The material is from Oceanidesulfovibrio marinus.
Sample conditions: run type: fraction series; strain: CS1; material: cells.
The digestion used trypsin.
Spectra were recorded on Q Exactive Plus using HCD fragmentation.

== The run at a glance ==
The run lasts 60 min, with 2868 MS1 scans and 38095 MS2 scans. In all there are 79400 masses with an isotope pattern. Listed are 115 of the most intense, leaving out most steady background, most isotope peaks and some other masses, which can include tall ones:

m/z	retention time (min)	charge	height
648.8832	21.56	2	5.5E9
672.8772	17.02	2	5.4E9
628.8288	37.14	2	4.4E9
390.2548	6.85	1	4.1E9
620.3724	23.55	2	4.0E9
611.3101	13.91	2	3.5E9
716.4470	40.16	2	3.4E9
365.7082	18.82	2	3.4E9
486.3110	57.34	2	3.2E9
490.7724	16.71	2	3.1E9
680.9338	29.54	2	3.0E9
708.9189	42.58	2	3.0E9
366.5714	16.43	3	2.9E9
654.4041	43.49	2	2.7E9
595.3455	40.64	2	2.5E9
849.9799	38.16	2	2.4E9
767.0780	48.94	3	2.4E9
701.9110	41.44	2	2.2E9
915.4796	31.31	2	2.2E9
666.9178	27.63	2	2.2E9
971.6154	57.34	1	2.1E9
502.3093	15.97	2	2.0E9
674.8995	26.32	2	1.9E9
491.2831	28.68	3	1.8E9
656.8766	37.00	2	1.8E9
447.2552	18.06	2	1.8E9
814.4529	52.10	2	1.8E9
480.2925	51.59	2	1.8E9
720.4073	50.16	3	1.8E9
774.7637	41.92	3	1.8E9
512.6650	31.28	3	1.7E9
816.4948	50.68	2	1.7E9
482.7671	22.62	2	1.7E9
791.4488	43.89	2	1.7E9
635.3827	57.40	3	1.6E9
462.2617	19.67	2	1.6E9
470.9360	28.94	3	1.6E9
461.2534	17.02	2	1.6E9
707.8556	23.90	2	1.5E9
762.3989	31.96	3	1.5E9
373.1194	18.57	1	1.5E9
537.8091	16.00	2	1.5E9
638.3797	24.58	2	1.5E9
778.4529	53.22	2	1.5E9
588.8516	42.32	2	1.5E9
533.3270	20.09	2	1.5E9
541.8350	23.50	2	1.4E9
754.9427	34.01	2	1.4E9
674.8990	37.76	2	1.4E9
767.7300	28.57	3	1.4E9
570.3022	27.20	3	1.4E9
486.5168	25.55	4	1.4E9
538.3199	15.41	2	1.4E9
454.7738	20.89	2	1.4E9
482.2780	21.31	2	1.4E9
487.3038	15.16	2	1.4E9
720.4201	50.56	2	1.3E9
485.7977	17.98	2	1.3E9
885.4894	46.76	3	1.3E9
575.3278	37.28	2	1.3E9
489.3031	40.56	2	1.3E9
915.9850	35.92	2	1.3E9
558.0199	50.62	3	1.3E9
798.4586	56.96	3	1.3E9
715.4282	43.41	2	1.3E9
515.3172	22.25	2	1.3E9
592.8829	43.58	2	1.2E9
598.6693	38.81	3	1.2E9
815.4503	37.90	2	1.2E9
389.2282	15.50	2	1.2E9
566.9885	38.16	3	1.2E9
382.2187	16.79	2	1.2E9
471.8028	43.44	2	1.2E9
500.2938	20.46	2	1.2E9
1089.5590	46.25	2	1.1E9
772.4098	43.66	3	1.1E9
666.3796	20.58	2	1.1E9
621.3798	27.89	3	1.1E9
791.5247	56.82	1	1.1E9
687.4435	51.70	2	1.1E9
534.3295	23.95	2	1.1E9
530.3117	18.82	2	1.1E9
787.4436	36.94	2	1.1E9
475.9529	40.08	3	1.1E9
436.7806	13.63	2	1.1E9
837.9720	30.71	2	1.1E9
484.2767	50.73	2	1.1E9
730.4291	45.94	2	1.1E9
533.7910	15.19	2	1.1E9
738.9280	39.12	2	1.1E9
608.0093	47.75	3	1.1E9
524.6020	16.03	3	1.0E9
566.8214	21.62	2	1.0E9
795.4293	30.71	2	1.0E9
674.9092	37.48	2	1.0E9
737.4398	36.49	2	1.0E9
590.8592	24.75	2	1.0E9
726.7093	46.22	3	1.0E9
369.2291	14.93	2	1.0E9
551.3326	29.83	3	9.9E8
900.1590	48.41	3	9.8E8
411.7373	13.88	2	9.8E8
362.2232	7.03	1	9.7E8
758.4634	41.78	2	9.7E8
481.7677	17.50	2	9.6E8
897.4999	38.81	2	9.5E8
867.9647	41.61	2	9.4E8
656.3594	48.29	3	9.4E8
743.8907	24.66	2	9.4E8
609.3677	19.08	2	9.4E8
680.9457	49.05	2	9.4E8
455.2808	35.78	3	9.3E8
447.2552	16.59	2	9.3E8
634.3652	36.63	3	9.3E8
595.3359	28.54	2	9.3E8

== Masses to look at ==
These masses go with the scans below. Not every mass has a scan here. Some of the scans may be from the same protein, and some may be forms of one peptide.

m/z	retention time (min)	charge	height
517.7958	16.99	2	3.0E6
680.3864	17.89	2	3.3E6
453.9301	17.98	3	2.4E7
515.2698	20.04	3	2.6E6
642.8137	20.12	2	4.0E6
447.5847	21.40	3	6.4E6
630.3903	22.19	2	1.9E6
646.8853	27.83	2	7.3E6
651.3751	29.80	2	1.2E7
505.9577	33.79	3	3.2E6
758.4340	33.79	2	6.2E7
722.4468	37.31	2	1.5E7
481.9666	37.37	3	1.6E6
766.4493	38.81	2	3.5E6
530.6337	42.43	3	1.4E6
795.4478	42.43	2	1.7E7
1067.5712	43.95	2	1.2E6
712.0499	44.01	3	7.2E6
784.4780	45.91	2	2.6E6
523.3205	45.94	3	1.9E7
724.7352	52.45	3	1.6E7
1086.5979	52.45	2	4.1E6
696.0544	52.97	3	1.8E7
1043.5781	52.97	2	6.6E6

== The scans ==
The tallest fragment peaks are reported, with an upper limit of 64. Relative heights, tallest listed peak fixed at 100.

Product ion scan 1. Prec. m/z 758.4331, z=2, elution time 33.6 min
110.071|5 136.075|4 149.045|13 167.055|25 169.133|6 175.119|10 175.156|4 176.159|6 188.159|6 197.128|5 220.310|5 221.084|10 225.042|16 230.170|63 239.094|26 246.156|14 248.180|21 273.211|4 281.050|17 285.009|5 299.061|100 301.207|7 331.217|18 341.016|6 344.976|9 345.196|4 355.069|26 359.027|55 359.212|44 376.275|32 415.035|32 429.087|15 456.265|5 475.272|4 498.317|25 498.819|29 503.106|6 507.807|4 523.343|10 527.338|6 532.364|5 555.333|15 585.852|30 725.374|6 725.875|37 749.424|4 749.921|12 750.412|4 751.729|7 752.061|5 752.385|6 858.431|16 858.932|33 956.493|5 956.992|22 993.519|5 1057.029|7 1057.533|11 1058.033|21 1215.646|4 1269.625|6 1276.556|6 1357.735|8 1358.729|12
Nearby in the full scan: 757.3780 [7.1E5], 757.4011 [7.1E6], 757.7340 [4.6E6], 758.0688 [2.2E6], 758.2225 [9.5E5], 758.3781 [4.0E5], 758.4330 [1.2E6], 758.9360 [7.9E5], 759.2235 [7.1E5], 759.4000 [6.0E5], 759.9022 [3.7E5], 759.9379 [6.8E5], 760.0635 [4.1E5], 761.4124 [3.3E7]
Fragment ions:
136.075: Y immonium
230.170: intact tag
273.211: a1
301.207: b1
376.275: y1
475.272: b3
523.343: y2
749.424: parent-18(2+)
749.921: parent-17(2+)
993.519: b7
1215.646: y8
Assignment: [+229.1629]-ASSYNQIFK[+229.1629] (high, 90%)
From: Putative sulfate exporter family transporter (DQK91_12760, A0A6P1ZIS2)

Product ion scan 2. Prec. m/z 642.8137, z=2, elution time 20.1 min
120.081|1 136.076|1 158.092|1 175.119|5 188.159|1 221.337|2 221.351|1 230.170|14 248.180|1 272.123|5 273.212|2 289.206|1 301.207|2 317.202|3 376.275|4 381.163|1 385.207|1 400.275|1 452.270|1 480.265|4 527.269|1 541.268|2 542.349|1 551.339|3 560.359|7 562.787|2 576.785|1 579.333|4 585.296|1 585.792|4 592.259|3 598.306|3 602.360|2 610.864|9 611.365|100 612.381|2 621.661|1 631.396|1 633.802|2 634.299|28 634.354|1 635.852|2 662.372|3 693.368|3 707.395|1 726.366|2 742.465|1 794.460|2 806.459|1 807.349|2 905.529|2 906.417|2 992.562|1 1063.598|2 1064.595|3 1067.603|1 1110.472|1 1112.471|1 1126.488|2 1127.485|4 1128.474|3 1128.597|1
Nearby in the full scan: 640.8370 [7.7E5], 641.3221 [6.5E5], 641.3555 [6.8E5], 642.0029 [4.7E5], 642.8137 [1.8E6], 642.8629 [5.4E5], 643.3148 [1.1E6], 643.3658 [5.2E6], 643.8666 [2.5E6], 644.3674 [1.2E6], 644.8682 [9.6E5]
Fragment ions:
120.081: F immonium
158.092: y1-17
175.119: y1
230.170: intact tag
289.206: a1
317.202: b1
592.259: b3
633.802: parent-18(2+)
634.299: parent-17(2+)
693.368: y6
807.349: b5
906.417: b6
Assignment: [+229.1629]-SC[+57.0215]DTNVFGR (moderate, 65%)
From: Cupin domain-containing protein (E8L03_01935, A0ABX6NAZ7), if the peptide is right

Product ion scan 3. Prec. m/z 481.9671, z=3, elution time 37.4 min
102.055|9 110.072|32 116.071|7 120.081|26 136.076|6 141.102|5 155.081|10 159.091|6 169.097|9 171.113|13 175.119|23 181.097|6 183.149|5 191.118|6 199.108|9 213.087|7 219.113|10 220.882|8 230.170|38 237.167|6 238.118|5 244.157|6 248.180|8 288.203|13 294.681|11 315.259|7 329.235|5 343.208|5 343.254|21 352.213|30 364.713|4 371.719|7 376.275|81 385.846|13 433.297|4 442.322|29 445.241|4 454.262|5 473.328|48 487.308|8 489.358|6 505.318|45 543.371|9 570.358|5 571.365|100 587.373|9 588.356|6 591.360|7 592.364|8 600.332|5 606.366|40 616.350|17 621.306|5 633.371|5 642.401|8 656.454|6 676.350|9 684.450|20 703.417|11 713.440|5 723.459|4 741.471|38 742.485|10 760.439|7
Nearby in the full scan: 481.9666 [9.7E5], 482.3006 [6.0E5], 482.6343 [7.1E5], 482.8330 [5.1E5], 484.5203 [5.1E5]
Fragment ions:
102.055: E immonium
155.081: internal-GP
171.113: internal-IG
181.097: internal-PT-18
199.108: internal-PT
230.170: intact tag
244.157: y2-18(2+)
294.681: y3-18(2+)
315.259: a1
343.208: y4-18(2+)
343.254: b1
352.213: y4(2+)
371.719: y5-18(2+)
376.275: y1
442.322: b2
487.308: y2-18
505.318: y2
543.371: a3
571.365: b3
588.356: y3-18
606.366: y3
656.454: a4
684.450: b4
703.417: y4
723.459: b5-18
741.471: b5
760.439: y5
Assignment: [+229.1629]-LVEIGPTEK[+229.1629] (very high, 99%)
From: Phosphate ABC transporter ATP-binding protein (DQK91_12505, A0A6P1ZG51)

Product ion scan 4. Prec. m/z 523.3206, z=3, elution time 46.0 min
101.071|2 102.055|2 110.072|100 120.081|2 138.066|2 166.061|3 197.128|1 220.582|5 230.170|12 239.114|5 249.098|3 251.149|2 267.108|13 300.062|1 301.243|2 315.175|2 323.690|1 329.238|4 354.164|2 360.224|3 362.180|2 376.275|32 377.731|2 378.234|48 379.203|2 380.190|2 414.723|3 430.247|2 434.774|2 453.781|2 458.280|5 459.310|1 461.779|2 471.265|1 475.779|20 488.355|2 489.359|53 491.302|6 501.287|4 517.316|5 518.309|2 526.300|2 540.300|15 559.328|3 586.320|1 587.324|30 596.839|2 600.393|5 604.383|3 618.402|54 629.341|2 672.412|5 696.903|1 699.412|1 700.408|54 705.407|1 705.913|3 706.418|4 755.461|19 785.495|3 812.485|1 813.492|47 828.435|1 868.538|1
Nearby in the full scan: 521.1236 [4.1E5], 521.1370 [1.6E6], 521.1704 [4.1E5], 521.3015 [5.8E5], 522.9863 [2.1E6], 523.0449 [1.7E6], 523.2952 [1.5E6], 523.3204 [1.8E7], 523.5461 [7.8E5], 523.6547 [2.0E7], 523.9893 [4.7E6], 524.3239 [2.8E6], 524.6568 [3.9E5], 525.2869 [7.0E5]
Fragment ions:
102.055: E immonium
110.072: H immonium
230.170: intact tag
239.114: internal-HE-28
249.098: internal-HE-18
251.149: internal-IH
267.108: internal-HE
301.243: a1
329.238: b1
362.180: internal-IHE-18
376.275: y1
378.234: y4(2+)
380.190: internal-IHE
434.774: y5(2+)
458.280: b2
475.779: b6(2+)
489.359: y2
517.316: parent-18(3+)
540.300: b7(2+)
559.328: a3
587.324: b3
596.839: b8(2+)
600.393: y3-18
618.402: y3
672.412: a4
700.408: b4
755.461: y4
785.495: a5
813.492: b5
868.538: y5
Assignment: [+229.1629]-VEELIHELK[+229.1629] (very high, 99%)
From: Phosphate ABC transporter ATP-binding protein (DQK91_12505, A0A6P1ZG51)

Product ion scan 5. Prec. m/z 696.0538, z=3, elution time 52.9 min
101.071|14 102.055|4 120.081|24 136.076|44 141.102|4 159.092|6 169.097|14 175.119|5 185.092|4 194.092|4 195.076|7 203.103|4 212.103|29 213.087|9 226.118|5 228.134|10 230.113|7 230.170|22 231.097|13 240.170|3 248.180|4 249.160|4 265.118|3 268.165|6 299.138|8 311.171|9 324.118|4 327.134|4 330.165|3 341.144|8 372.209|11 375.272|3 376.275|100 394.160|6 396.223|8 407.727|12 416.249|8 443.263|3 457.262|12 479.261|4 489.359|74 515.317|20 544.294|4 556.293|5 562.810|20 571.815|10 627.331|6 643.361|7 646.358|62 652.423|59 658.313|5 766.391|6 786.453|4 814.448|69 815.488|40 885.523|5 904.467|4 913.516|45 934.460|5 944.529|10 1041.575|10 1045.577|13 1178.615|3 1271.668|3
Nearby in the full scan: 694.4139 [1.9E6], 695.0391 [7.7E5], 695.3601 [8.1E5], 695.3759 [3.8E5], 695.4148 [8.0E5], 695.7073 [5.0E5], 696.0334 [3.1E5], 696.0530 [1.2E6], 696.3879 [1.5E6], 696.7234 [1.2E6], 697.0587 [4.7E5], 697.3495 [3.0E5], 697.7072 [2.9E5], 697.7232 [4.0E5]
Fragment ions:
101.071: Q immonium
102.055: E immonium
136.076: Y immonium
141.102: internal-PA-28
159.092: W immonium
169.097: internal-PA
203.103: internal-TE-28
212.103: internal-QT-18
213.087: internal-TE-18
228.134: internal-VQ
230.113: internal-QT
230.170: intact tag
231.097: internal-TE
268.165: internal-PAV
299.138: internal-YY-28
327.134: internal-YY
376.275: y1
394.160: internal-TEY
396.223: internal-PAVQ
416.249: b1
489.359: y2
515.317: b2
646.358: b3
652.423: y3
786.453: a5
814.448: b5
815.488: y4
885.523: a6
913.516: b6
944.529: y5
1041.575: b7
1045.577: y6
1271.668: b9
Assignment: [+229.1629]-WVMPAVQTEYYIK[+229.1629] (very high, 99%)
From: Putative sulfate exporter family transporter (DQK91_12760, A0A6P1ZIS2)
Apparently also in the isolation window: [+229.1629]-EANVFNFVYLPQEER, charge 3, m/z 695.36; its peaks: y1 175.119, b3 544.294, b4 643.361, y5 658.313, b6 904.467, y7 934.460

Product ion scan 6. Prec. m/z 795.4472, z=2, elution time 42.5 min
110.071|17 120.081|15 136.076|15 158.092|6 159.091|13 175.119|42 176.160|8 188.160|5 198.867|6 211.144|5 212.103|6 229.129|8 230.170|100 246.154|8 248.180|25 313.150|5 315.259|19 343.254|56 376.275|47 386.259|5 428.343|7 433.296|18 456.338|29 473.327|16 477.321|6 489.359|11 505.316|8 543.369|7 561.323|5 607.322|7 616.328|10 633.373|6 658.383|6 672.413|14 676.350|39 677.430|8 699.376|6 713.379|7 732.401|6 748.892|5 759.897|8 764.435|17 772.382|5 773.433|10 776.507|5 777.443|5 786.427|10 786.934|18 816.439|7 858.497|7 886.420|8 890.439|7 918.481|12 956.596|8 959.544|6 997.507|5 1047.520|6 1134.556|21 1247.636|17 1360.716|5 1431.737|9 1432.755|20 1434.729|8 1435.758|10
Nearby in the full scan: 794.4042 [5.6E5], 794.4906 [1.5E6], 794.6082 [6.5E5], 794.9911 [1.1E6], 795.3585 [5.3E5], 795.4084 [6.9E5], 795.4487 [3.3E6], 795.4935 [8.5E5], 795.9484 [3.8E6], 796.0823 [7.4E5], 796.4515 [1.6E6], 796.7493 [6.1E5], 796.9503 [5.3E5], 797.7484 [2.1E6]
Fragment ions:
158.092: y1-17
159.091: W immonium
175.119: y1
229.129: y2-17
230.170: intact tag
246.154: y2
315.259: a1
343.254: b1
428.343: a2
456.338: b2
543.369: b3
672.413: b4
732.401: y7
786.934: parent-17(2+)
858.497: b5
918.481: y8
959.544: b6
1047.520: y9
1134.556: y10
1247.636: y11
Assignment: [+229.1629]-LISEWTGNTIAR (very high, 99%)
From: Uncharacterized protein (DQK91_16125, A0A6P1ZEM2)

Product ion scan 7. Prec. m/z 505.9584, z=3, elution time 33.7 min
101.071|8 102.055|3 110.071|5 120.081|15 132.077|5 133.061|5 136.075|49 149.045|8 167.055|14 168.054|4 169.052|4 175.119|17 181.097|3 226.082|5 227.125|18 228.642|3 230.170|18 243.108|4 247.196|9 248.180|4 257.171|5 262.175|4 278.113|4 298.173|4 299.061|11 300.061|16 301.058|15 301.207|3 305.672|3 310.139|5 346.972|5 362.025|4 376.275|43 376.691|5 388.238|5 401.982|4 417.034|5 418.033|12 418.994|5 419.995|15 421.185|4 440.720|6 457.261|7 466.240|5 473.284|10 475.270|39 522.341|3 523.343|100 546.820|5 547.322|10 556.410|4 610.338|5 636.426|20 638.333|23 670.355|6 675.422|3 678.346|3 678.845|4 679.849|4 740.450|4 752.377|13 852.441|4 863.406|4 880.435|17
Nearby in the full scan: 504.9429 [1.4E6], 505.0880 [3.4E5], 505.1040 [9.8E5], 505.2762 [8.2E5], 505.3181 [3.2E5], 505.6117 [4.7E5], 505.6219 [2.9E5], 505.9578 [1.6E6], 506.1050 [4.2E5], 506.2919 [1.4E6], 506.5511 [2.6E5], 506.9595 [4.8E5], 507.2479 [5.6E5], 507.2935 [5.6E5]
The same neutral mass as scan 1, in a different charge state and at about the same time. The peaks in common include scan 1's b1, b3, y1 and y2.
Fragment ions:
101.071: Q immonium
120.081: F immonium
136.075: Y immonium
230.170: intact tag
243.108: internal-NQ
262.175: y2(2+)
278.113: internal-YN
301.207: b1
376.275: y1
388.238: b2
457.261: b3-18
475.270: b3
523.343: y2
610.338: a4
636.426: y3
638.333: b4
752.377: b5
852.441: a6
863.406: b6-17
880.435: b6
Assignment: [+229.1629]-ASSYNQIFK[+229.1629] (very high, 99%)
From: Putative sulfate exporter family transporter (DQK91_12760, A0A6P1ZIS2)

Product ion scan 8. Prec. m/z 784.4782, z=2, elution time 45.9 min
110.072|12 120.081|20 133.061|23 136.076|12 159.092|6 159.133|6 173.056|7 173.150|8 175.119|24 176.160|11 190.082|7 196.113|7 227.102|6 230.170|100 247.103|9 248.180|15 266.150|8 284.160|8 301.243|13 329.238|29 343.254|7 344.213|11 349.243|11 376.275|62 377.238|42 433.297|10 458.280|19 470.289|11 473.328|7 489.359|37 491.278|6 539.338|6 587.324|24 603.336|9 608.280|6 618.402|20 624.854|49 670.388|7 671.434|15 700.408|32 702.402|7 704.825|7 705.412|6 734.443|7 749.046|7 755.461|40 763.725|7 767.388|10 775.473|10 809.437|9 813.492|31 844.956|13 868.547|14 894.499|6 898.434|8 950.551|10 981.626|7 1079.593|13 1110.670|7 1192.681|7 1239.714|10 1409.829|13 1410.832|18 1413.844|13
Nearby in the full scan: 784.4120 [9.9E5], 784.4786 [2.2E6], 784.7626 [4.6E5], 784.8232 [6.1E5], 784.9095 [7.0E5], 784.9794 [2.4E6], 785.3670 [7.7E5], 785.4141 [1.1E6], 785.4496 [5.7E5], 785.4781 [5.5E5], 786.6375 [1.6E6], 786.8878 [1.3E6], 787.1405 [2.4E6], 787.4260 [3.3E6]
Same neutral mass as scan 4, at another charge and at about the same time. Shared peaks include that scan's b3, b4, b5, y1, y2, y3, y4 and y5.
Fragment ions:
110.072: H immonium
230.170: intact tag
301.243: a1
329.238: b1
376.275: y1
458.280: b2
489.359: y2
587.324: b3
618.402: y3
700.408: b4
755.461: y4
775.473: parent-18(2+)
813.492: b5
868.547: y5
950.551: b6
981.626: y6
1079.593: b7
1110.670: y7
1192.681: b8
1239.714: y8
Assignment: [+229.1629]-VEELIHELK[+229.1629] (very high, 99%)
From: Phosphate ABC transporter ATP-binding protein (DQK91_12505, A0A6P1ZG51)

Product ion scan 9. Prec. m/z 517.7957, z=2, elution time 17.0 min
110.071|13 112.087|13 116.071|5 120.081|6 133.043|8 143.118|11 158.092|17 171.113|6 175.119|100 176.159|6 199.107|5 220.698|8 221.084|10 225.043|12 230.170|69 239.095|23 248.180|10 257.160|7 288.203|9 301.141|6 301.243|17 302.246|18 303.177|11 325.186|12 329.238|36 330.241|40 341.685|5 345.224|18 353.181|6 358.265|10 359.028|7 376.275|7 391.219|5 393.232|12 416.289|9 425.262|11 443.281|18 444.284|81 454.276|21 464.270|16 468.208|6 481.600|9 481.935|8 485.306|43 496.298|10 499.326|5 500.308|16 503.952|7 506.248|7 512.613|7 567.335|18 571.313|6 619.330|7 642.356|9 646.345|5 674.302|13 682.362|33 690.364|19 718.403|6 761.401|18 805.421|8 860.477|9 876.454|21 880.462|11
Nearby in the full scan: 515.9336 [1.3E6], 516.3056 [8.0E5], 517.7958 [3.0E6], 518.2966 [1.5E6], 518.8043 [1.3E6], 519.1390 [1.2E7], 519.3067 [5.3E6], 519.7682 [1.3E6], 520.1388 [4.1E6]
Fragment ions:
112.087: R-17 immonium
158.092: y1-17
175.119: y1
230.170: intact tag
257.160: y2-17
345.224: y3
393.232: b1
464.270: b2
571.313: y5
642.356: y6
690.364: b4
761.401: b5
860.477: b6
Assignment: [+229.1629]-YAPEAVR (very high, 98%)
From: Glycerol dehydrogenase (DQK91_18100, A0A6P1ZBV2)

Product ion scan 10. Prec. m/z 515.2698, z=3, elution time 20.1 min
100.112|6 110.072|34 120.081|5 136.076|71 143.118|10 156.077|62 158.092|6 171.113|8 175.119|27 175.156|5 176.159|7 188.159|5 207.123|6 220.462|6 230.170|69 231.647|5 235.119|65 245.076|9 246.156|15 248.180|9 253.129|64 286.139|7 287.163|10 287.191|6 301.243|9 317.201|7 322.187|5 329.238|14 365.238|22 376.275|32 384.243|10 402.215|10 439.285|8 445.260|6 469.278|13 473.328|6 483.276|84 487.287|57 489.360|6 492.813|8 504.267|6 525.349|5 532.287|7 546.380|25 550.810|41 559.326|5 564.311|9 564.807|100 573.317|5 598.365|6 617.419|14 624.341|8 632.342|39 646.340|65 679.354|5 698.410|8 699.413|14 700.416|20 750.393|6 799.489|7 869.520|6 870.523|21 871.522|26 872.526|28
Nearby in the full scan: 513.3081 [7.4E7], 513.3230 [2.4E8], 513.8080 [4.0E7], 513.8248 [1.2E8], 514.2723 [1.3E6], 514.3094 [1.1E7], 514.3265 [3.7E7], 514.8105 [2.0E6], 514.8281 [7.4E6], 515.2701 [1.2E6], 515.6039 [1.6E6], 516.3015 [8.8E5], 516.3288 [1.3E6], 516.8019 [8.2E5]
Fragment ions: none made
Assignment: no reliable match

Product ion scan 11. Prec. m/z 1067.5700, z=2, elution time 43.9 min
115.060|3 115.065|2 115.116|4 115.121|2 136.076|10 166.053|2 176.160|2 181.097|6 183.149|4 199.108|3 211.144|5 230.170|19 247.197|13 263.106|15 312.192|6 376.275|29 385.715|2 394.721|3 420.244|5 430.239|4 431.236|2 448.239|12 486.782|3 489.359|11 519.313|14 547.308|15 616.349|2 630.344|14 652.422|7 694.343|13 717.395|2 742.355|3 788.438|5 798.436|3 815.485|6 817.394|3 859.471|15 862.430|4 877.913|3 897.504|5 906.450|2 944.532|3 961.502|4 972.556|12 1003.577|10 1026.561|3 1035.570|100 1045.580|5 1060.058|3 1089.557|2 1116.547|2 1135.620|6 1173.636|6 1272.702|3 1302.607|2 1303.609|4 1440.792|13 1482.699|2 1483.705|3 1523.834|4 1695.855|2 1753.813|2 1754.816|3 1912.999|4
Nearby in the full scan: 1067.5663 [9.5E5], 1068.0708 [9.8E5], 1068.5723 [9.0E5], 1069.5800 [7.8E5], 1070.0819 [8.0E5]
Against scan 5, the neutral mass is about 47.99 Da heavier. Recurring here: scan 5's y1, y2, y3, y4, y5 and y6. Shifted by that mass: scan 5's b3 to 694.343, b5 to 862.430, b6 to 961.502, b7 to 1089.557.
Fragment ions:
136.076: Y immonium
230.170: intact tag
376.275: y1
420.244: a1
448.239: b1
489.359: y2
519.313: a2
547.308: b2
630.344: b3-64
652.422: y3
694.343: b3
798.436: b5-64
815.485: y4
862.430: b5
897.504: b6-64
944.532: y5
961.502: b6
1035.570: parent-64(2+)
1045.580: y6
1089.557: b7
1173.636: y7
1272.702: y8
1440.792: y10
1523.834: y11-64
Assignment: [+229.1629]-W[+31.9898]VM[+15.9949]PAVQTEYYIK[+229.1629] (high, 90%)
From: Putative sulfate exporter family transporter (DQK91_12760, A0A6P1ZIS2)

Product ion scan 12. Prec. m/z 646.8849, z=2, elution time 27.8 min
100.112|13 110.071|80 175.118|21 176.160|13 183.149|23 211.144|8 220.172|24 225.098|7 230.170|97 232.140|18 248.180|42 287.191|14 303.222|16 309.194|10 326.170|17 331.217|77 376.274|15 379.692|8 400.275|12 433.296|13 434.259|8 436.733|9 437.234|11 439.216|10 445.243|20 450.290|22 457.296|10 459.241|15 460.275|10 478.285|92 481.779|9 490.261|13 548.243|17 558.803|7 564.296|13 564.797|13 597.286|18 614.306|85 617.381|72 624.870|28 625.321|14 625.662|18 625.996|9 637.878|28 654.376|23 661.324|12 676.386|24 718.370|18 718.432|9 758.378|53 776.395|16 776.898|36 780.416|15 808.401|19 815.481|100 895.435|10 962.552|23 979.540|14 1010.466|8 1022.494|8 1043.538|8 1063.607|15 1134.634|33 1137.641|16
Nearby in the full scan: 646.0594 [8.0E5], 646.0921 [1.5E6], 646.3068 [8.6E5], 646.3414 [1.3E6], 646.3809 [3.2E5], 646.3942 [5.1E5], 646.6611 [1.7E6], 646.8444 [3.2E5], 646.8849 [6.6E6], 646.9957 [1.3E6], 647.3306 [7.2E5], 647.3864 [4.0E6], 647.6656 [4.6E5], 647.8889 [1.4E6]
Fragment ions:
230.170: intact tag
303.222: a1
309.194: y4(2+)
331.217: b1
376.274: y1
433.296: y2
450.290: a2
460.275: b2-18
478.285: b2
481.779: y7(2+)
617.381: y4
637.878: parent-18(2+)
676.386: b4
718.432: y5
815.481: y6
962.552: y7
Assignment: [+229.1629]-TFPTPSGK[+229.1629] (very high, 99%)
From: Molybdopterin oxidoreductase (E8L03_02760, A0ABX6NBE6)

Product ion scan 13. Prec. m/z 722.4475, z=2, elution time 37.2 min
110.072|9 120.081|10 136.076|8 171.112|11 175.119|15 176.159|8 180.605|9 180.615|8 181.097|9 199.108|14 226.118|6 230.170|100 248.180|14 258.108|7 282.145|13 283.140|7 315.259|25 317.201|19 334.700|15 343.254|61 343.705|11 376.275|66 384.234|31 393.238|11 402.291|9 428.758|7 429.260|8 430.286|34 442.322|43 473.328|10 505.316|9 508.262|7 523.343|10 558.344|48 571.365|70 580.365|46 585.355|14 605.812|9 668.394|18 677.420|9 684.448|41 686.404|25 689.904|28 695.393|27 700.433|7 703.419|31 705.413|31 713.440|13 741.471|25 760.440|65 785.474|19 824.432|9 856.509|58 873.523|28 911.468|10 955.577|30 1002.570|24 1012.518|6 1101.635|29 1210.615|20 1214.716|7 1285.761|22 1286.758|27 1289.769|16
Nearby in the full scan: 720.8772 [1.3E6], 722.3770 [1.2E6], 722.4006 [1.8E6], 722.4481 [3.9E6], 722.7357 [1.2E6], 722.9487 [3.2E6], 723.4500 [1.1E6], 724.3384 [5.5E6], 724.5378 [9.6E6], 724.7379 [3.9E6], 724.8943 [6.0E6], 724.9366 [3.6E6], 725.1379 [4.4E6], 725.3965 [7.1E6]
The same neutral mass as scan 3, in a different charge state and at about the same time. The peaks in common include that scan's b2, b3, b4, b5, y1, y2, y4 and y5.
Fragment ions:
171.112: internal-IG
181.097: internal-PT-18
199.108: internal-PT
230.170: intact tag
315.259: a1
343.254: b1
376.275: y1
442.322: b2
505.316: y2
571.365: b3
684.448: b4
703.419: y4
713.440: parent-18(2+)
741.471: b5
760.440: y5
873.523: y6
1002.570: y7
1101.635: y8
Assignment: [+229.1629]-LVEIGPTEK[+229.1629] (very high, 99%)
From: Phosphate ABC transporter ATP-binding protein (DQK91_12505, A0A6P1ZG51)

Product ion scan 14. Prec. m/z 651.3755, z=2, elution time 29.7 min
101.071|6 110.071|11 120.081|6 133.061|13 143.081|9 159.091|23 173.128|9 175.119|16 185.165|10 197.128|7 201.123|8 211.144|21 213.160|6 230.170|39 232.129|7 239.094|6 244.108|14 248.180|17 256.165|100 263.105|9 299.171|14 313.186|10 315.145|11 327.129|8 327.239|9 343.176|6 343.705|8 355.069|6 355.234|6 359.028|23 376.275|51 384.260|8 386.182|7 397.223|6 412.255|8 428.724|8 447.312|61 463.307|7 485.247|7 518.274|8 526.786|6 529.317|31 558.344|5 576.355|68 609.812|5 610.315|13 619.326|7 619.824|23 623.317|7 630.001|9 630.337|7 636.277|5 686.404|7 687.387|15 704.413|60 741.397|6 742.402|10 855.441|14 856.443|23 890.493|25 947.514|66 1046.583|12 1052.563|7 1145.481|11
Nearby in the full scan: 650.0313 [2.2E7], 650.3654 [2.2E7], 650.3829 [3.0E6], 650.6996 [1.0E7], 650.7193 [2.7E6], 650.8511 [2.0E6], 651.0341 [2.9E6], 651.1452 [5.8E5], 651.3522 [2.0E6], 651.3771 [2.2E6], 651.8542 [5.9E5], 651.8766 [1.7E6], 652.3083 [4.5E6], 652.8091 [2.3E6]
Fragment ions:
101.071: Q immonium
143.081: b2
159.091: W immonium
185.165: internal-IV-28
213.160: internal-IV
230.170: intact tag
244.108: internal-GW
256.165: b3
315.145: internal-WQ
327.239: a4
343.176: internal-VGW
355.234: b4
376.275: y1
384.260: a5
412.255: b5
447.312: y2
558.344: y3-18
576.355: y3
686.404: y4-18
687.387: y4-17
704.413: y4
855.441: b8
890.493: y5
947.514: y6
1046.583: y7
Assignment: AAIVGWQEAK[+229.1629] (very high, 99%)
From: Putative sulfate exporter family transporter (DQK91_12760, A0A6P1ZIS2)

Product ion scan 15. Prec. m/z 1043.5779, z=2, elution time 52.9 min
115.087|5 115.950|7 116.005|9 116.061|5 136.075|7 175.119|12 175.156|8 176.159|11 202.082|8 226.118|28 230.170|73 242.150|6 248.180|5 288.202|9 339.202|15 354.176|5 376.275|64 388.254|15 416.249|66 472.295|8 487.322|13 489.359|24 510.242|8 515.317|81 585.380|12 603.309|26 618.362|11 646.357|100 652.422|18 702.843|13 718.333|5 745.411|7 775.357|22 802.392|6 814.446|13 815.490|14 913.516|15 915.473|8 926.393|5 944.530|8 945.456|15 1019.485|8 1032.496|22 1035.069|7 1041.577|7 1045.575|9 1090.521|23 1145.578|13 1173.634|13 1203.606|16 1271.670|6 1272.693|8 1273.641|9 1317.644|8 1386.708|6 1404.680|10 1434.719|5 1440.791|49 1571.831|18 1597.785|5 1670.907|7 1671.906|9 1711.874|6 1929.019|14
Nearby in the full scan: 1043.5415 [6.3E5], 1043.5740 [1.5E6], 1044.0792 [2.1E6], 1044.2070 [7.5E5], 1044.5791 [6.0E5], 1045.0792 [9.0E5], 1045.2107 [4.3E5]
Same neutral mass as scan 5, at another charge and at about the same time. Shared peaks include that scan's b7, b9, y1, y2, y3, y4, y5 and y6.
Fragment ions:
136.075: Y immonium
230.170: intact tag
376.275: y1
388.254: a1
416.249: b1
487.322: a2
489.359: y2
515.317: b2
618.362: a3
646.357: b3
652.422: y3
814.446: b5
815.490: y4
913.516: b6
944.530: y5
1035.069: parent-17(2+)
1041.577: b7
1045.575: y6
1173.634: y7
1271.670: b9
1272.693: y8
1434.719: b10
1440.791: y10
1571.831: y11
1597.785: b11
1670.907: y12
1671.906: y12+i
Assignment: [+229.1629]-WVMPAVQTEYYIK[+229.1629] (very high, 99%)
From: Putative sulfate exporter family transporter (DQK91_12760, A0A6P1ZIS2)

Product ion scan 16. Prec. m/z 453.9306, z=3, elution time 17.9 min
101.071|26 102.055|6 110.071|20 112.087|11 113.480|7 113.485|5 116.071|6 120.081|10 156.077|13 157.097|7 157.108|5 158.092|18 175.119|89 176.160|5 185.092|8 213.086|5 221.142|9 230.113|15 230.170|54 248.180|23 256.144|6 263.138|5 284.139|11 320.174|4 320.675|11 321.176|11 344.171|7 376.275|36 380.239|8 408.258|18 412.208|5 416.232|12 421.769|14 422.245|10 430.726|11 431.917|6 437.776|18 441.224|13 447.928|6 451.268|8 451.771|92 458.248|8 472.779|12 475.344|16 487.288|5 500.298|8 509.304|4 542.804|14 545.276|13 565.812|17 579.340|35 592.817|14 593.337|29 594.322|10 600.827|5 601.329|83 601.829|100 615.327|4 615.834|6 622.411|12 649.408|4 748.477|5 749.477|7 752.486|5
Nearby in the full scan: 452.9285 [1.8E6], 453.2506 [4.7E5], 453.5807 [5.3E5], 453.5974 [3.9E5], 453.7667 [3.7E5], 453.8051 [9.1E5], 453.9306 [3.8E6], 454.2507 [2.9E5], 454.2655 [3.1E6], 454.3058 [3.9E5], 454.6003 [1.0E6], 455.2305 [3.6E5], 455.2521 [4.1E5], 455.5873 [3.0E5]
Fragment ions:
102.055: E immonium
112.087: R-17 immonium
157.108: y1-18
158.092: y1-17
175.119: y1
230.170: intact tag
344.171: y2-17
408.258: y4(2+)
416.232: b2
441.224: y3-17
447.928: parent-18(3+)
451.771: b4(2+)
458.248: y3
472.779: y5(2+)
500.298: b5(2+)
545.276: b3
593.337: b6(2+)
Assignment: [+229.1629]-GEEK[+229.1629]PWR (very high, 99%)
From: Glycerol-3-phosphate acyltransferase (plsY, A0A6M4XDK9)

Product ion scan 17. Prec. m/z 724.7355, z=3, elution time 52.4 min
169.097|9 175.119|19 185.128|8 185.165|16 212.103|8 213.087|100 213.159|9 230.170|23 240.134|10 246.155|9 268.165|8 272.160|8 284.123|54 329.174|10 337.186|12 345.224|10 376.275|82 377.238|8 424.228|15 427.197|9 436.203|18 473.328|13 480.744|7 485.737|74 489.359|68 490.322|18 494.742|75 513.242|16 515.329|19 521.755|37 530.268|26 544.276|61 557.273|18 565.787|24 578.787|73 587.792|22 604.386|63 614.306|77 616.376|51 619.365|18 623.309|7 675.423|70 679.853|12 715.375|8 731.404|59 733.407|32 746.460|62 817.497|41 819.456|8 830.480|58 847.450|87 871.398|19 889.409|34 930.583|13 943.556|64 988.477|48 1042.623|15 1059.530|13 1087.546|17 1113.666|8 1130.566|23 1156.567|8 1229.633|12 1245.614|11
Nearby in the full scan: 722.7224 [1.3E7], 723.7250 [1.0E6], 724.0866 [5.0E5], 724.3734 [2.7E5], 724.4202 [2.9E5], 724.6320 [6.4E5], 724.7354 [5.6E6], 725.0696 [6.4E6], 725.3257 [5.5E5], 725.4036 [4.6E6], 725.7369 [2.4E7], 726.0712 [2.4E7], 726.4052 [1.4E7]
Fragment ions:
175.119: y1
230.170: intact tag
246.155: y2
272.160: internal-TGI
284.123: internal-PDA
345.224: y3
377.238: b1
490.322: b2
515.329: y5
616.376: y6
619.365: b3
731.404: y7
733.407: b4
819.456: a5
830.480: y8
847.450: b5
943.556: y9
1042.623: y10
1059.530: b7
1113.666: y11
1130.566: b8
1229.633: b9
Assignment: [+229.1629]-FLENNPDAVLVDTGIVAR (very high, 99%)
From: Glycerol dehydrogenase (DQK91_18100, A0A6P1ZBV2)

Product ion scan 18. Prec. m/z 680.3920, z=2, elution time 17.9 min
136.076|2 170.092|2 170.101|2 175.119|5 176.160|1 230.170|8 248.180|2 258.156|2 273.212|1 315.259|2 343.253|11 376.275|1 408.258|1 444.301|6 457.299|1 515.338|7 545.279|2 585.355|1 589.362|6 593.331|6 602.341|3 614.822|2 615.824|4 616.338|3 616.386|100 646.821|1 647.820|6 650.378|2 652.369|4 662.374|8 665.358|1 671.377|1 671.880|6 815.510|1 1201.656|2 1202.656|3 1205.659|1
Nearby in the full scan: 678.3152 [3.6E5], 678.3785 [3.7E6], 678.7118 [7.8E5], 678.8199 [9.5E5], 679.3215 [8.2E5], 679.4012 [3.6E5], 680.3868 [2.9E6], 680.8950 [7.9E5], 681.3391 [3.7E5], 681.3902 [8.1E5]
The same neutral mass as scan 16, in a different charge state and at about the same time. Recurring here: scan 16's b3, b6(2+), y1 and y4(2+).
Fragment ions:
175.119: y1
230.170: intact tag
408.258: y4(2+)
545.279: b3
593.331: b6(2+)
671.880: parent-17(2+)
815.510: y4
Assignment: [+229.1629]-GEEK[+229.1629]PWR (high, 85%)
From: Glycerol-3-phosphate acyltransferase (plsY, A0A6M4XDK9)

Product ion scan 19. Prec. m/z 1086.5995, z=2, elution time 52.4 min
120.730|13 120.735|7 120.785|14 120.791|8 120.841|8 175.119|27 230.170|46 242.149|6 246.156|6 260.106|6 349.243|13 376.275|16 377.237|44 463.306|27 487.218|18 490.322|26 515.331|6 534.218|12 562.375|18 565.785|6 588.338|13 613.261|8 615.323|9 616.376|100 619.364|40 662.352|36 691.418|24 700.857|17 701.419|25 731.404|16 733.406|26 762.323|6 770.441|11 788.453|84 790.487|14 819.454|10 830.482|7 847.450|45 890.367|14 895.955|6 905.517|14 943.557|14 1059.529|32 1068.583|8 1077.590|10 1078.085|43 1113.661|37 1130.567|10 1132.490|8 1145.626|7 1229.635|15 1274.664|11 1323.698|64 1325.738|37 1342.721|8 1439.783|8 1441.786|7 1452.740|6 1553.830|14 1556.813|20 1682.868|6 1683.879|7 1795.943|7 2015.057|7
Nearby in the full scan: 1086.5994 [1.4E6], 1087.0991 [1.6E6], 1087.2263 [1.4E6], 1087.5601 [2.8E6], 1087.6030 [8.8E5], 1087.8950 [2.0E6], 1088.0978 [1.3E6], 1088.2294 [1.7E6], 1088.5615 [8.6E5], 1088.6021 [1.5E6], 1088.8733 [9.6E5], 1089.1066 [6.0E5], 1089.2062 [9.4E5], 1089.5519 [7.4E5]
Same neutral mass as scan 17, in a different charge state and at about the same time. The peaks in common include that scan's b9, y1, y2, y5, y6, y7, y9 and y11.
Fragment ions:
175.119: y1
230.170: intact tag
246.156: y2
349.243: a1
377.237: b1
490.322: b2
515.331: y5
616.376: y6
619.364: b3
731.404: y7
733.406: b4
819.454: a5
847.450: b5
943.557: y9
1059.529: b7
1077.590: parent-18(2+)
1078.085: parent-17(2+)
1113.661: y11
1130.567: b8
1229.635: b9
1325.738: y13
1342.721: b10
1439.783: y14
1441.786: b11
1553.830: y15
1556.813: b12
1682.868: y16
1683.879: y16+i
1795.943: y17
Assignment: [+229.1629]-FLENNPDAVLVDTGIVAR (very high, 99%)
From: Glycerol dehydrogenase (DQK91_18100, A0A6P1ZBV2)

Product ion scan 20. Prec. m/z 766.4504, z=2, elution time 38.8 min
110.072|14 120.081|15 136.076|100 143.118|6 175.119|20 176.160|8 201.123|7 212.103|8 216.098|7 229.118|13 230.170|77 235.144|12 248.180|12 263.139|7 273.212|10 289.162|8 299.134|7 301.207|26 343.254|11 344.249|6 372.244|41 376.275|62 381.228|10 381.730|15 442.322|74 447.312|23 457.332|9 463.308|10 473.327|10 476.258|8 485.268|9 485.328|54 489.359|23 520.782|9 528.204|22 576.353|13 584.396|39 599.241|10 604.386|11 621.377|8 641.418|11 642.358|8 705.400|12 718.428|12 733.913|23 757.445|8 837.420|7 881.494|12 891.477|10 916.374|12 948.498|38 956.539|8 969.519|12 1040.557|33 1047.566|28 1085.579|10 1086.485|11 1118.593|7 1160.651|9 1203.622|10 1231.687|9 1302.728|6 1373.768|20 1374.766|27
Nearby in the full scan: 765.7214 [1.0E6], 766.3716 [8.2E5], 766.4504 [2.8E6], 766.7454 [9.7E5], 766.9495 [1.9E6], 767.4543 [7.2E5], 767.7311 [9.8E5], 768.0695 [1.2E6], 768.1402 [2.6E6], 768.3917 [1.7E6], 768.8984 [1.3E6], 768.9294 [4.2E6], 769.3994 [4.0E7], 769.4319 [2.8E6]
Against scan 14, the neutral mass is about 230.15 Da heavier. Shared peaks include that scan's y1, y2 and y3. Shifted by that mass: scan 14's b8 to 1085.579.
Fragment ions:
230.170: intact tag
273.212: a1
301.207: b1
344.249: a2
372.244: b2
376.275: y1
447.312: y2
457.332: a3
485.328: b3
576.353: y3
584.396: b4
641.418: b5
705.400: y4
757.445: parent-18(2+)
891.477: y5
948.498: y6
956.539: b7
1047.566: y7
1085.579: b8
1160.651: y8
1231.687: y9
Assignment: [+229.1629]-AAIVGWQ[+0.9840]EAK[+229.1629] (very high, 99%)
From: Putative sulfate exporter family transporter (DQK91_12760, A0A6P1ZIS2)

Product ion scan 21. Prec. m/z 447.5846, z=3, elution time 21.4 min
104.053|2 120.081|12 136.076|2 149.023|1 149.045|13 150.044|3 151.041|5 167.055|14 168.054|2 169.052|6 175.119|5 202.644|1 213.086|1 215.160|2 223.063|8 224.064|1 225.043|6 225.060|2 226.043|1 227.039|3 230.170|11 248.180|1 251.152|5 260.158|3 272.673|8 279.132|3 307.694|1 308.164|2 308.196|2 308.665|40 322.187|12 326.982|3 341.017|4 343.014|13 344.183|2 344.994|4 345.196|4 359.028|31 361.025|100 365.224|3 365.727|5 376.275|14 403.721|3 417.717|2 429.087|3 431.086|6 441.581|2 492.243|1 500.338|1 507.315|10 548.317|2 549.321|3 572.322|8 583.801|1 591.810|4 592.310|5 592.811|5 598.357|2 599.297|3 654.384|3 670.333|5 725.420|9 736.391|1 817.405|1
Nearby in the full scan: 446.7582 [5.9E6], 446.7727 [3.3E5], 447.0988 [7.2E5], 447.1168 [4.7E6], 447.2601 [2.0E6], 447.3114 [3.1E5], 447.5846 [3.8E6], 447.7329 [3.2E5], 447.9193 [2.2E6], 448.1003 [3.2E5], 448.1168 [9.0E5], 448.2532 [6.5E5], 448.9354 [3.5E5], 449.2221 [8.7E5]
Fragment ions:
104.053: M immonium
120.081: F immonium
230.170: intact tag
251.152: b2(2+)
308.665: b3(2+)
344.183: b4(2+)
376.275: y1
417.717: b5(2+)
441.581: parent-18(3+)
507.315: y2
599.297: b3-17
654.384: y3
670.333: b4-17
725.420: y4
817.405: b5-17
Assignment: [+229.1629]-RDDAFMK[+229.1629] (very high, 99%)
From: Glycerol dehydrogenase (DQK91_18100, A0A6P1ZBV2)

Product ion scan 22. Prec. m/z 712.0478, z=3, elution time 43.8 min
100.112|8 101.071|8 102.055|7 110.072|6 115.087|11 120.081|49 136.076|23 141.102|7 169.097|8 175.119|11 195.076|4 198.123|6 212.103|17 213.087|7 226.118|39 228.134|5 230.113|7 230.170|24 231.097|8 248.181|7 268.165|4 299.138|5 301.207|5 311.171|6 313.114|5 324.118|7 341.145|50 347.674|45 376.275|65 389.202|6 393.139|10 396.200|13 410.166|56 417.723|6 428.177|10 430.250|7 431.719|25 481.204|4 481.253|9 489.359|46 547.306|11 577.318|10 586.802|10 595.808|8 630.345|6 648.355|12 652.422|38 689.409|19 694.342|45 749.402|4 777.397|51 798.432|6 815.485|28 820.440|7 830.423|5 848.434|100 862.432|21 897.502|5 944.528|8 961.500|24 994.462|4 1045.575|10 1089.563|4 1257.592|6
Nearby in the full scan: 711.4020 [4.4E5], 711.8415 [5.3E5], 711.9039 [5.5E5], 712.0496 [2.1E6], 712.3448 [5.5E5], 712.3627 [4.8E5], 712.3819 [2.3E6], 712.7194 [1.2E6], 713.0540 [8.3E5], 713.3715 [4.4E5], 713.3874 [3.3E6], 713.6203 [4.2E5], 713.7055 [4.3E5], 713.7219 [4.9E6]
The same neutral mass as scan 11, in a different charge state and at about the same time. The peaks in common include scan 11's b6, b7, y1, y2, y3, y4, y5 and y6.
Fragment ions:
101.071: Q immonium
102.055: E immonium
136.076: Y immonium
230.170: intact tag
268.165: internal-PAV
376.275: y1
489.359: y2
547.306: b2
630.345: b3-64
652.422: y3
694.342: b3
798.432: b5-64
815.485: y4
862.432: b5
897.502: b6-64
944.528: y5
961.500: b6
1045.575: y6
1089.563: b7
Assignment: [+229.1629]-W[+31.9898]VM[+15.9949]PAVQTEYYIK[+229.1629] (high, 90%)
From: Putative sulfate exporter family transporter (DQK91_12760, A0A6P1ZIS2)

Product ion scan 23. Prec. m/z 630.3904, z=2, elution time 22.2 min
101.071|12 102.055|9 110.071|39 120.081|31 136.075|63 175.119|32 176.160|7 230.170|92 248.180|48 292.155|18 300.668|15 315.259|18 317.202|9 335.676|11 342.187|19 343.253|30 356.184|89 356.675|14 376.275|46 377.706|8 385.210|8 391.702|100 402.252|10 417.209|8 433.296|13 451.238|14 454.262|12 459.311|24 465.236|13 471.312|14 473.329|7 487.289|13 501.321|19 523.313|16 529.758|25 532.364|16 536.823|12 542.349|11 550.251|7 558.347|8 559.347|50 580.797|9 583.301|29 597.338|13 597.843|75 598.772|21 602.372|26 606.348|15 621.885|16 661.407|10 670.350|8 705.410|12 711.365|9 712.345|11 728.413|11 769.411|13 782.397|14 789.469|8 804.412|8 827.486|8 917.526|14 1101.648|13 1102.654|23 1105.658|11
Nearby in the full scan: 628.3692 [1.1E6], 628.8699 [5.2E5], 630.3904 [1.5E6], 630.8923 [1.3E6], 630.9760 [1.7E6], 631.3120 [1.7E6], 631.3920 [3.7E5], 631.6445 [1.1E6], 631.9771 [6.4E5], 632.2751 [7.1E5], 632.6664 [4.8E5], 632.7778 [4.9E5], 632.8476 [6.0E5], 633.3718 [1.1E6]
Fragment ions:
101.071: Q immonium
102.055: E immonium
230.170: intact tag
315.259: a1
343.253: b1
376.275: y1
433.296: y2
471.312: b2
532.364: y3
661.407: y4
728.413: b4
789.469: y5
827.486: b5
917.526: y6
Assignment: [+229.1629]-IQQEVGK[+229.1629] (high, 90%)
From: MoxR family ATPase (E8L03_00260, A0ABX6NA22)
Apparently also in the isolation window: [+229.1629]-SHEQAFEYM[+15.9949]M[+15.9949]K[+229.1629], charge 3, m/z 630.98; its peaks: b2 454.262, y2 523.313, b3 583.301, y3 670.350, b4 711.365, b5 782.397

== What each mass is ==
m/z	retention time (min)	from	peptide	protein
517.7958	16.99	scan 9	[+229.1629]-YAPEAVR	Glycerol dehydrogenase (A0A6P1ZBV2)
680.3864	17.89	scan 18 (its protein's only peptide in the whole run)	[+229.1629]-GEEK[+229.1629]PWR	plsY (rests on one peptide)
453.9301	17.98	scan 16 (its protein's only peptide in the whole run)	[+229.1629]-GEEK[+229.1629]PWR	plsY (rests on one peptide)
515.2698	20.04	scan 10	not assigned	-
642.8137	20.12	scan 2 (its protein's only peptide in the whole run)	[+229.1629]-SC[+57.0215]DTNVFGR (uncertain)	Cupin domain-containing protein (A0ABX6NAZ7), if the peptide is right (rests on one peptide)
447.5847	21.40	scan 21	[+229.1629]-RDDAFMK[+229.1629]	Glycerol dehydrogenase (A0A6P1ZBV2)
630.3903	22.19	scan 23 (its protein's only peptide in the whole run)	[+229.1629]-IQQEVGK[+229.1629]	MoxR family ATPase (A0ABX6NA22) (rests on one peptide)
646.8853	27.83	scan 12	[+229.1629]-TFPTPSGK[+229.1629]	Molybdopterin oxidoreductase (A0ABX6NBE6)
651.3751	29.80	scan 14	AAIVGWQEAK[+229.1629]	Putative sulfate exporter family transporter (A0A6P1ZIS2)
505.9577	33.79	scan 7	[+229.1629]-ASSYNQIFK[+229.1629]	Putative sulfate exporter family transporter (A0A6P1ZIS2)
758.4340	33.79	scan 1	[+229.1629]-ASSYNQIFK[+229.1629]	Putative sulfate exporter family transporter (A0A6P1ZIS2)
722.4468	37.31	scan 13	[+229.1629]-LVEIGPTEK[+229.1629]	Phosphate ABC transporter ATP-binding protein (A0A6P1ZG51)
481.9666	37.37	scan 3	[+229.1629]-LVEIGPTEK[+229.1629]	Phosphate ABC transporter ATP-binding protein (A0A6P1ZG51)
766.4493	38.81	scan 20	[+229.1629]-AAIVGWQ[+0.9840]EAK[+229.1629]	Putative sulfate exporter family transporter (A0A6P1ZIS2)
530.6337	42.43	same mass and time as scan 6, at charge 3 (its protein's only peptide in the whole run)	[+229.1629]-LISEWTGNTIAR	Uncharacterized protein (A0A6P1ZEM2) (rests on one peptide)
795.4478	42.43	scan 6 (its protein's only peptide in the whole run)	[+229.1629]-LISEWTGNTIAR	Uncharacterized protein (A0A6P1ZEM2) (rests on one peptide)
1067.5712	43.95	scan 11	[+229.1629]-W[+31.9898]VM[+15.9949]PAVQTEYYIK[+229.1629]	Putative sulfate exporter family transporter (A0A6P1ZIS2)
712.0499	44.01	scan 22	[+229.1629]-W[+31.9898]VM[+15.9949]PAVQTEYYIK[+229.1629]	Putative sulfate exporter family transporter (A0A6P1ZIS2)
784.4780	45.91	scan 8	[+229.1629]-VEELIHELK[+229.1629]	Phosphate ABC transporter ATP-binding protein (A0A6P1ZG51)
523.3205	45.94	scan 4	[+229.1629]-VEELIHELK[+229.1629]	Phosphate ABC transporter ATP-binding protein (A0A6P1ZG51)
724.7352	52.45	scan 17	[+229.1629]-FLENNPDAVLVDTGIVAR	Glycerol dehydrogenase (A0A6P1ZBV2)
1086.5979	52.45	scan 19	[+229.1629]-FLENNPDAVLVDTGIVAR	Glycerol dehydrogenase (A0A6P1ZBV2)
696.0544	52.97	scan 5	[+229.1629]-WVMPAVQTEYYIK[+229.1629]	Putative sulfate exporter family transporter (A0A6P1ZIS2)
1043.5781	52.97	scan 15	[+229.1629]-WVMPAVQTEYYIK[+229.1629]	Putative sulfate exporter family transporter (A0A6P1ZIS2)

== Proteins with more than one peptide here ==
- Scans 1, 5, 7, 11, 14, 15, 20 and 22: 3 peptides of Putative sulfate exporter family transporter (DQK91_12760, A0A6P1ZIS2). These scans cover residues 147-156, 168-176 and 252-264 of its 556 residues.
- Scans 3, 4, 8 and 13: 2 peptides of Phosphate ABC transporter ATP-binding protein (DQK91_12505, A0A6P1ZG51). These scans cover residues 187-195 and 225-233 of its 252 residues.
- Scans 9, 17, 19 and 21: 3 peptides of Glycerol dehydrogenase (DQK91_18100, A0A6P1ZBV2). These scans cover residues 141-158, 212-218 and 287-293 of its 368 residues.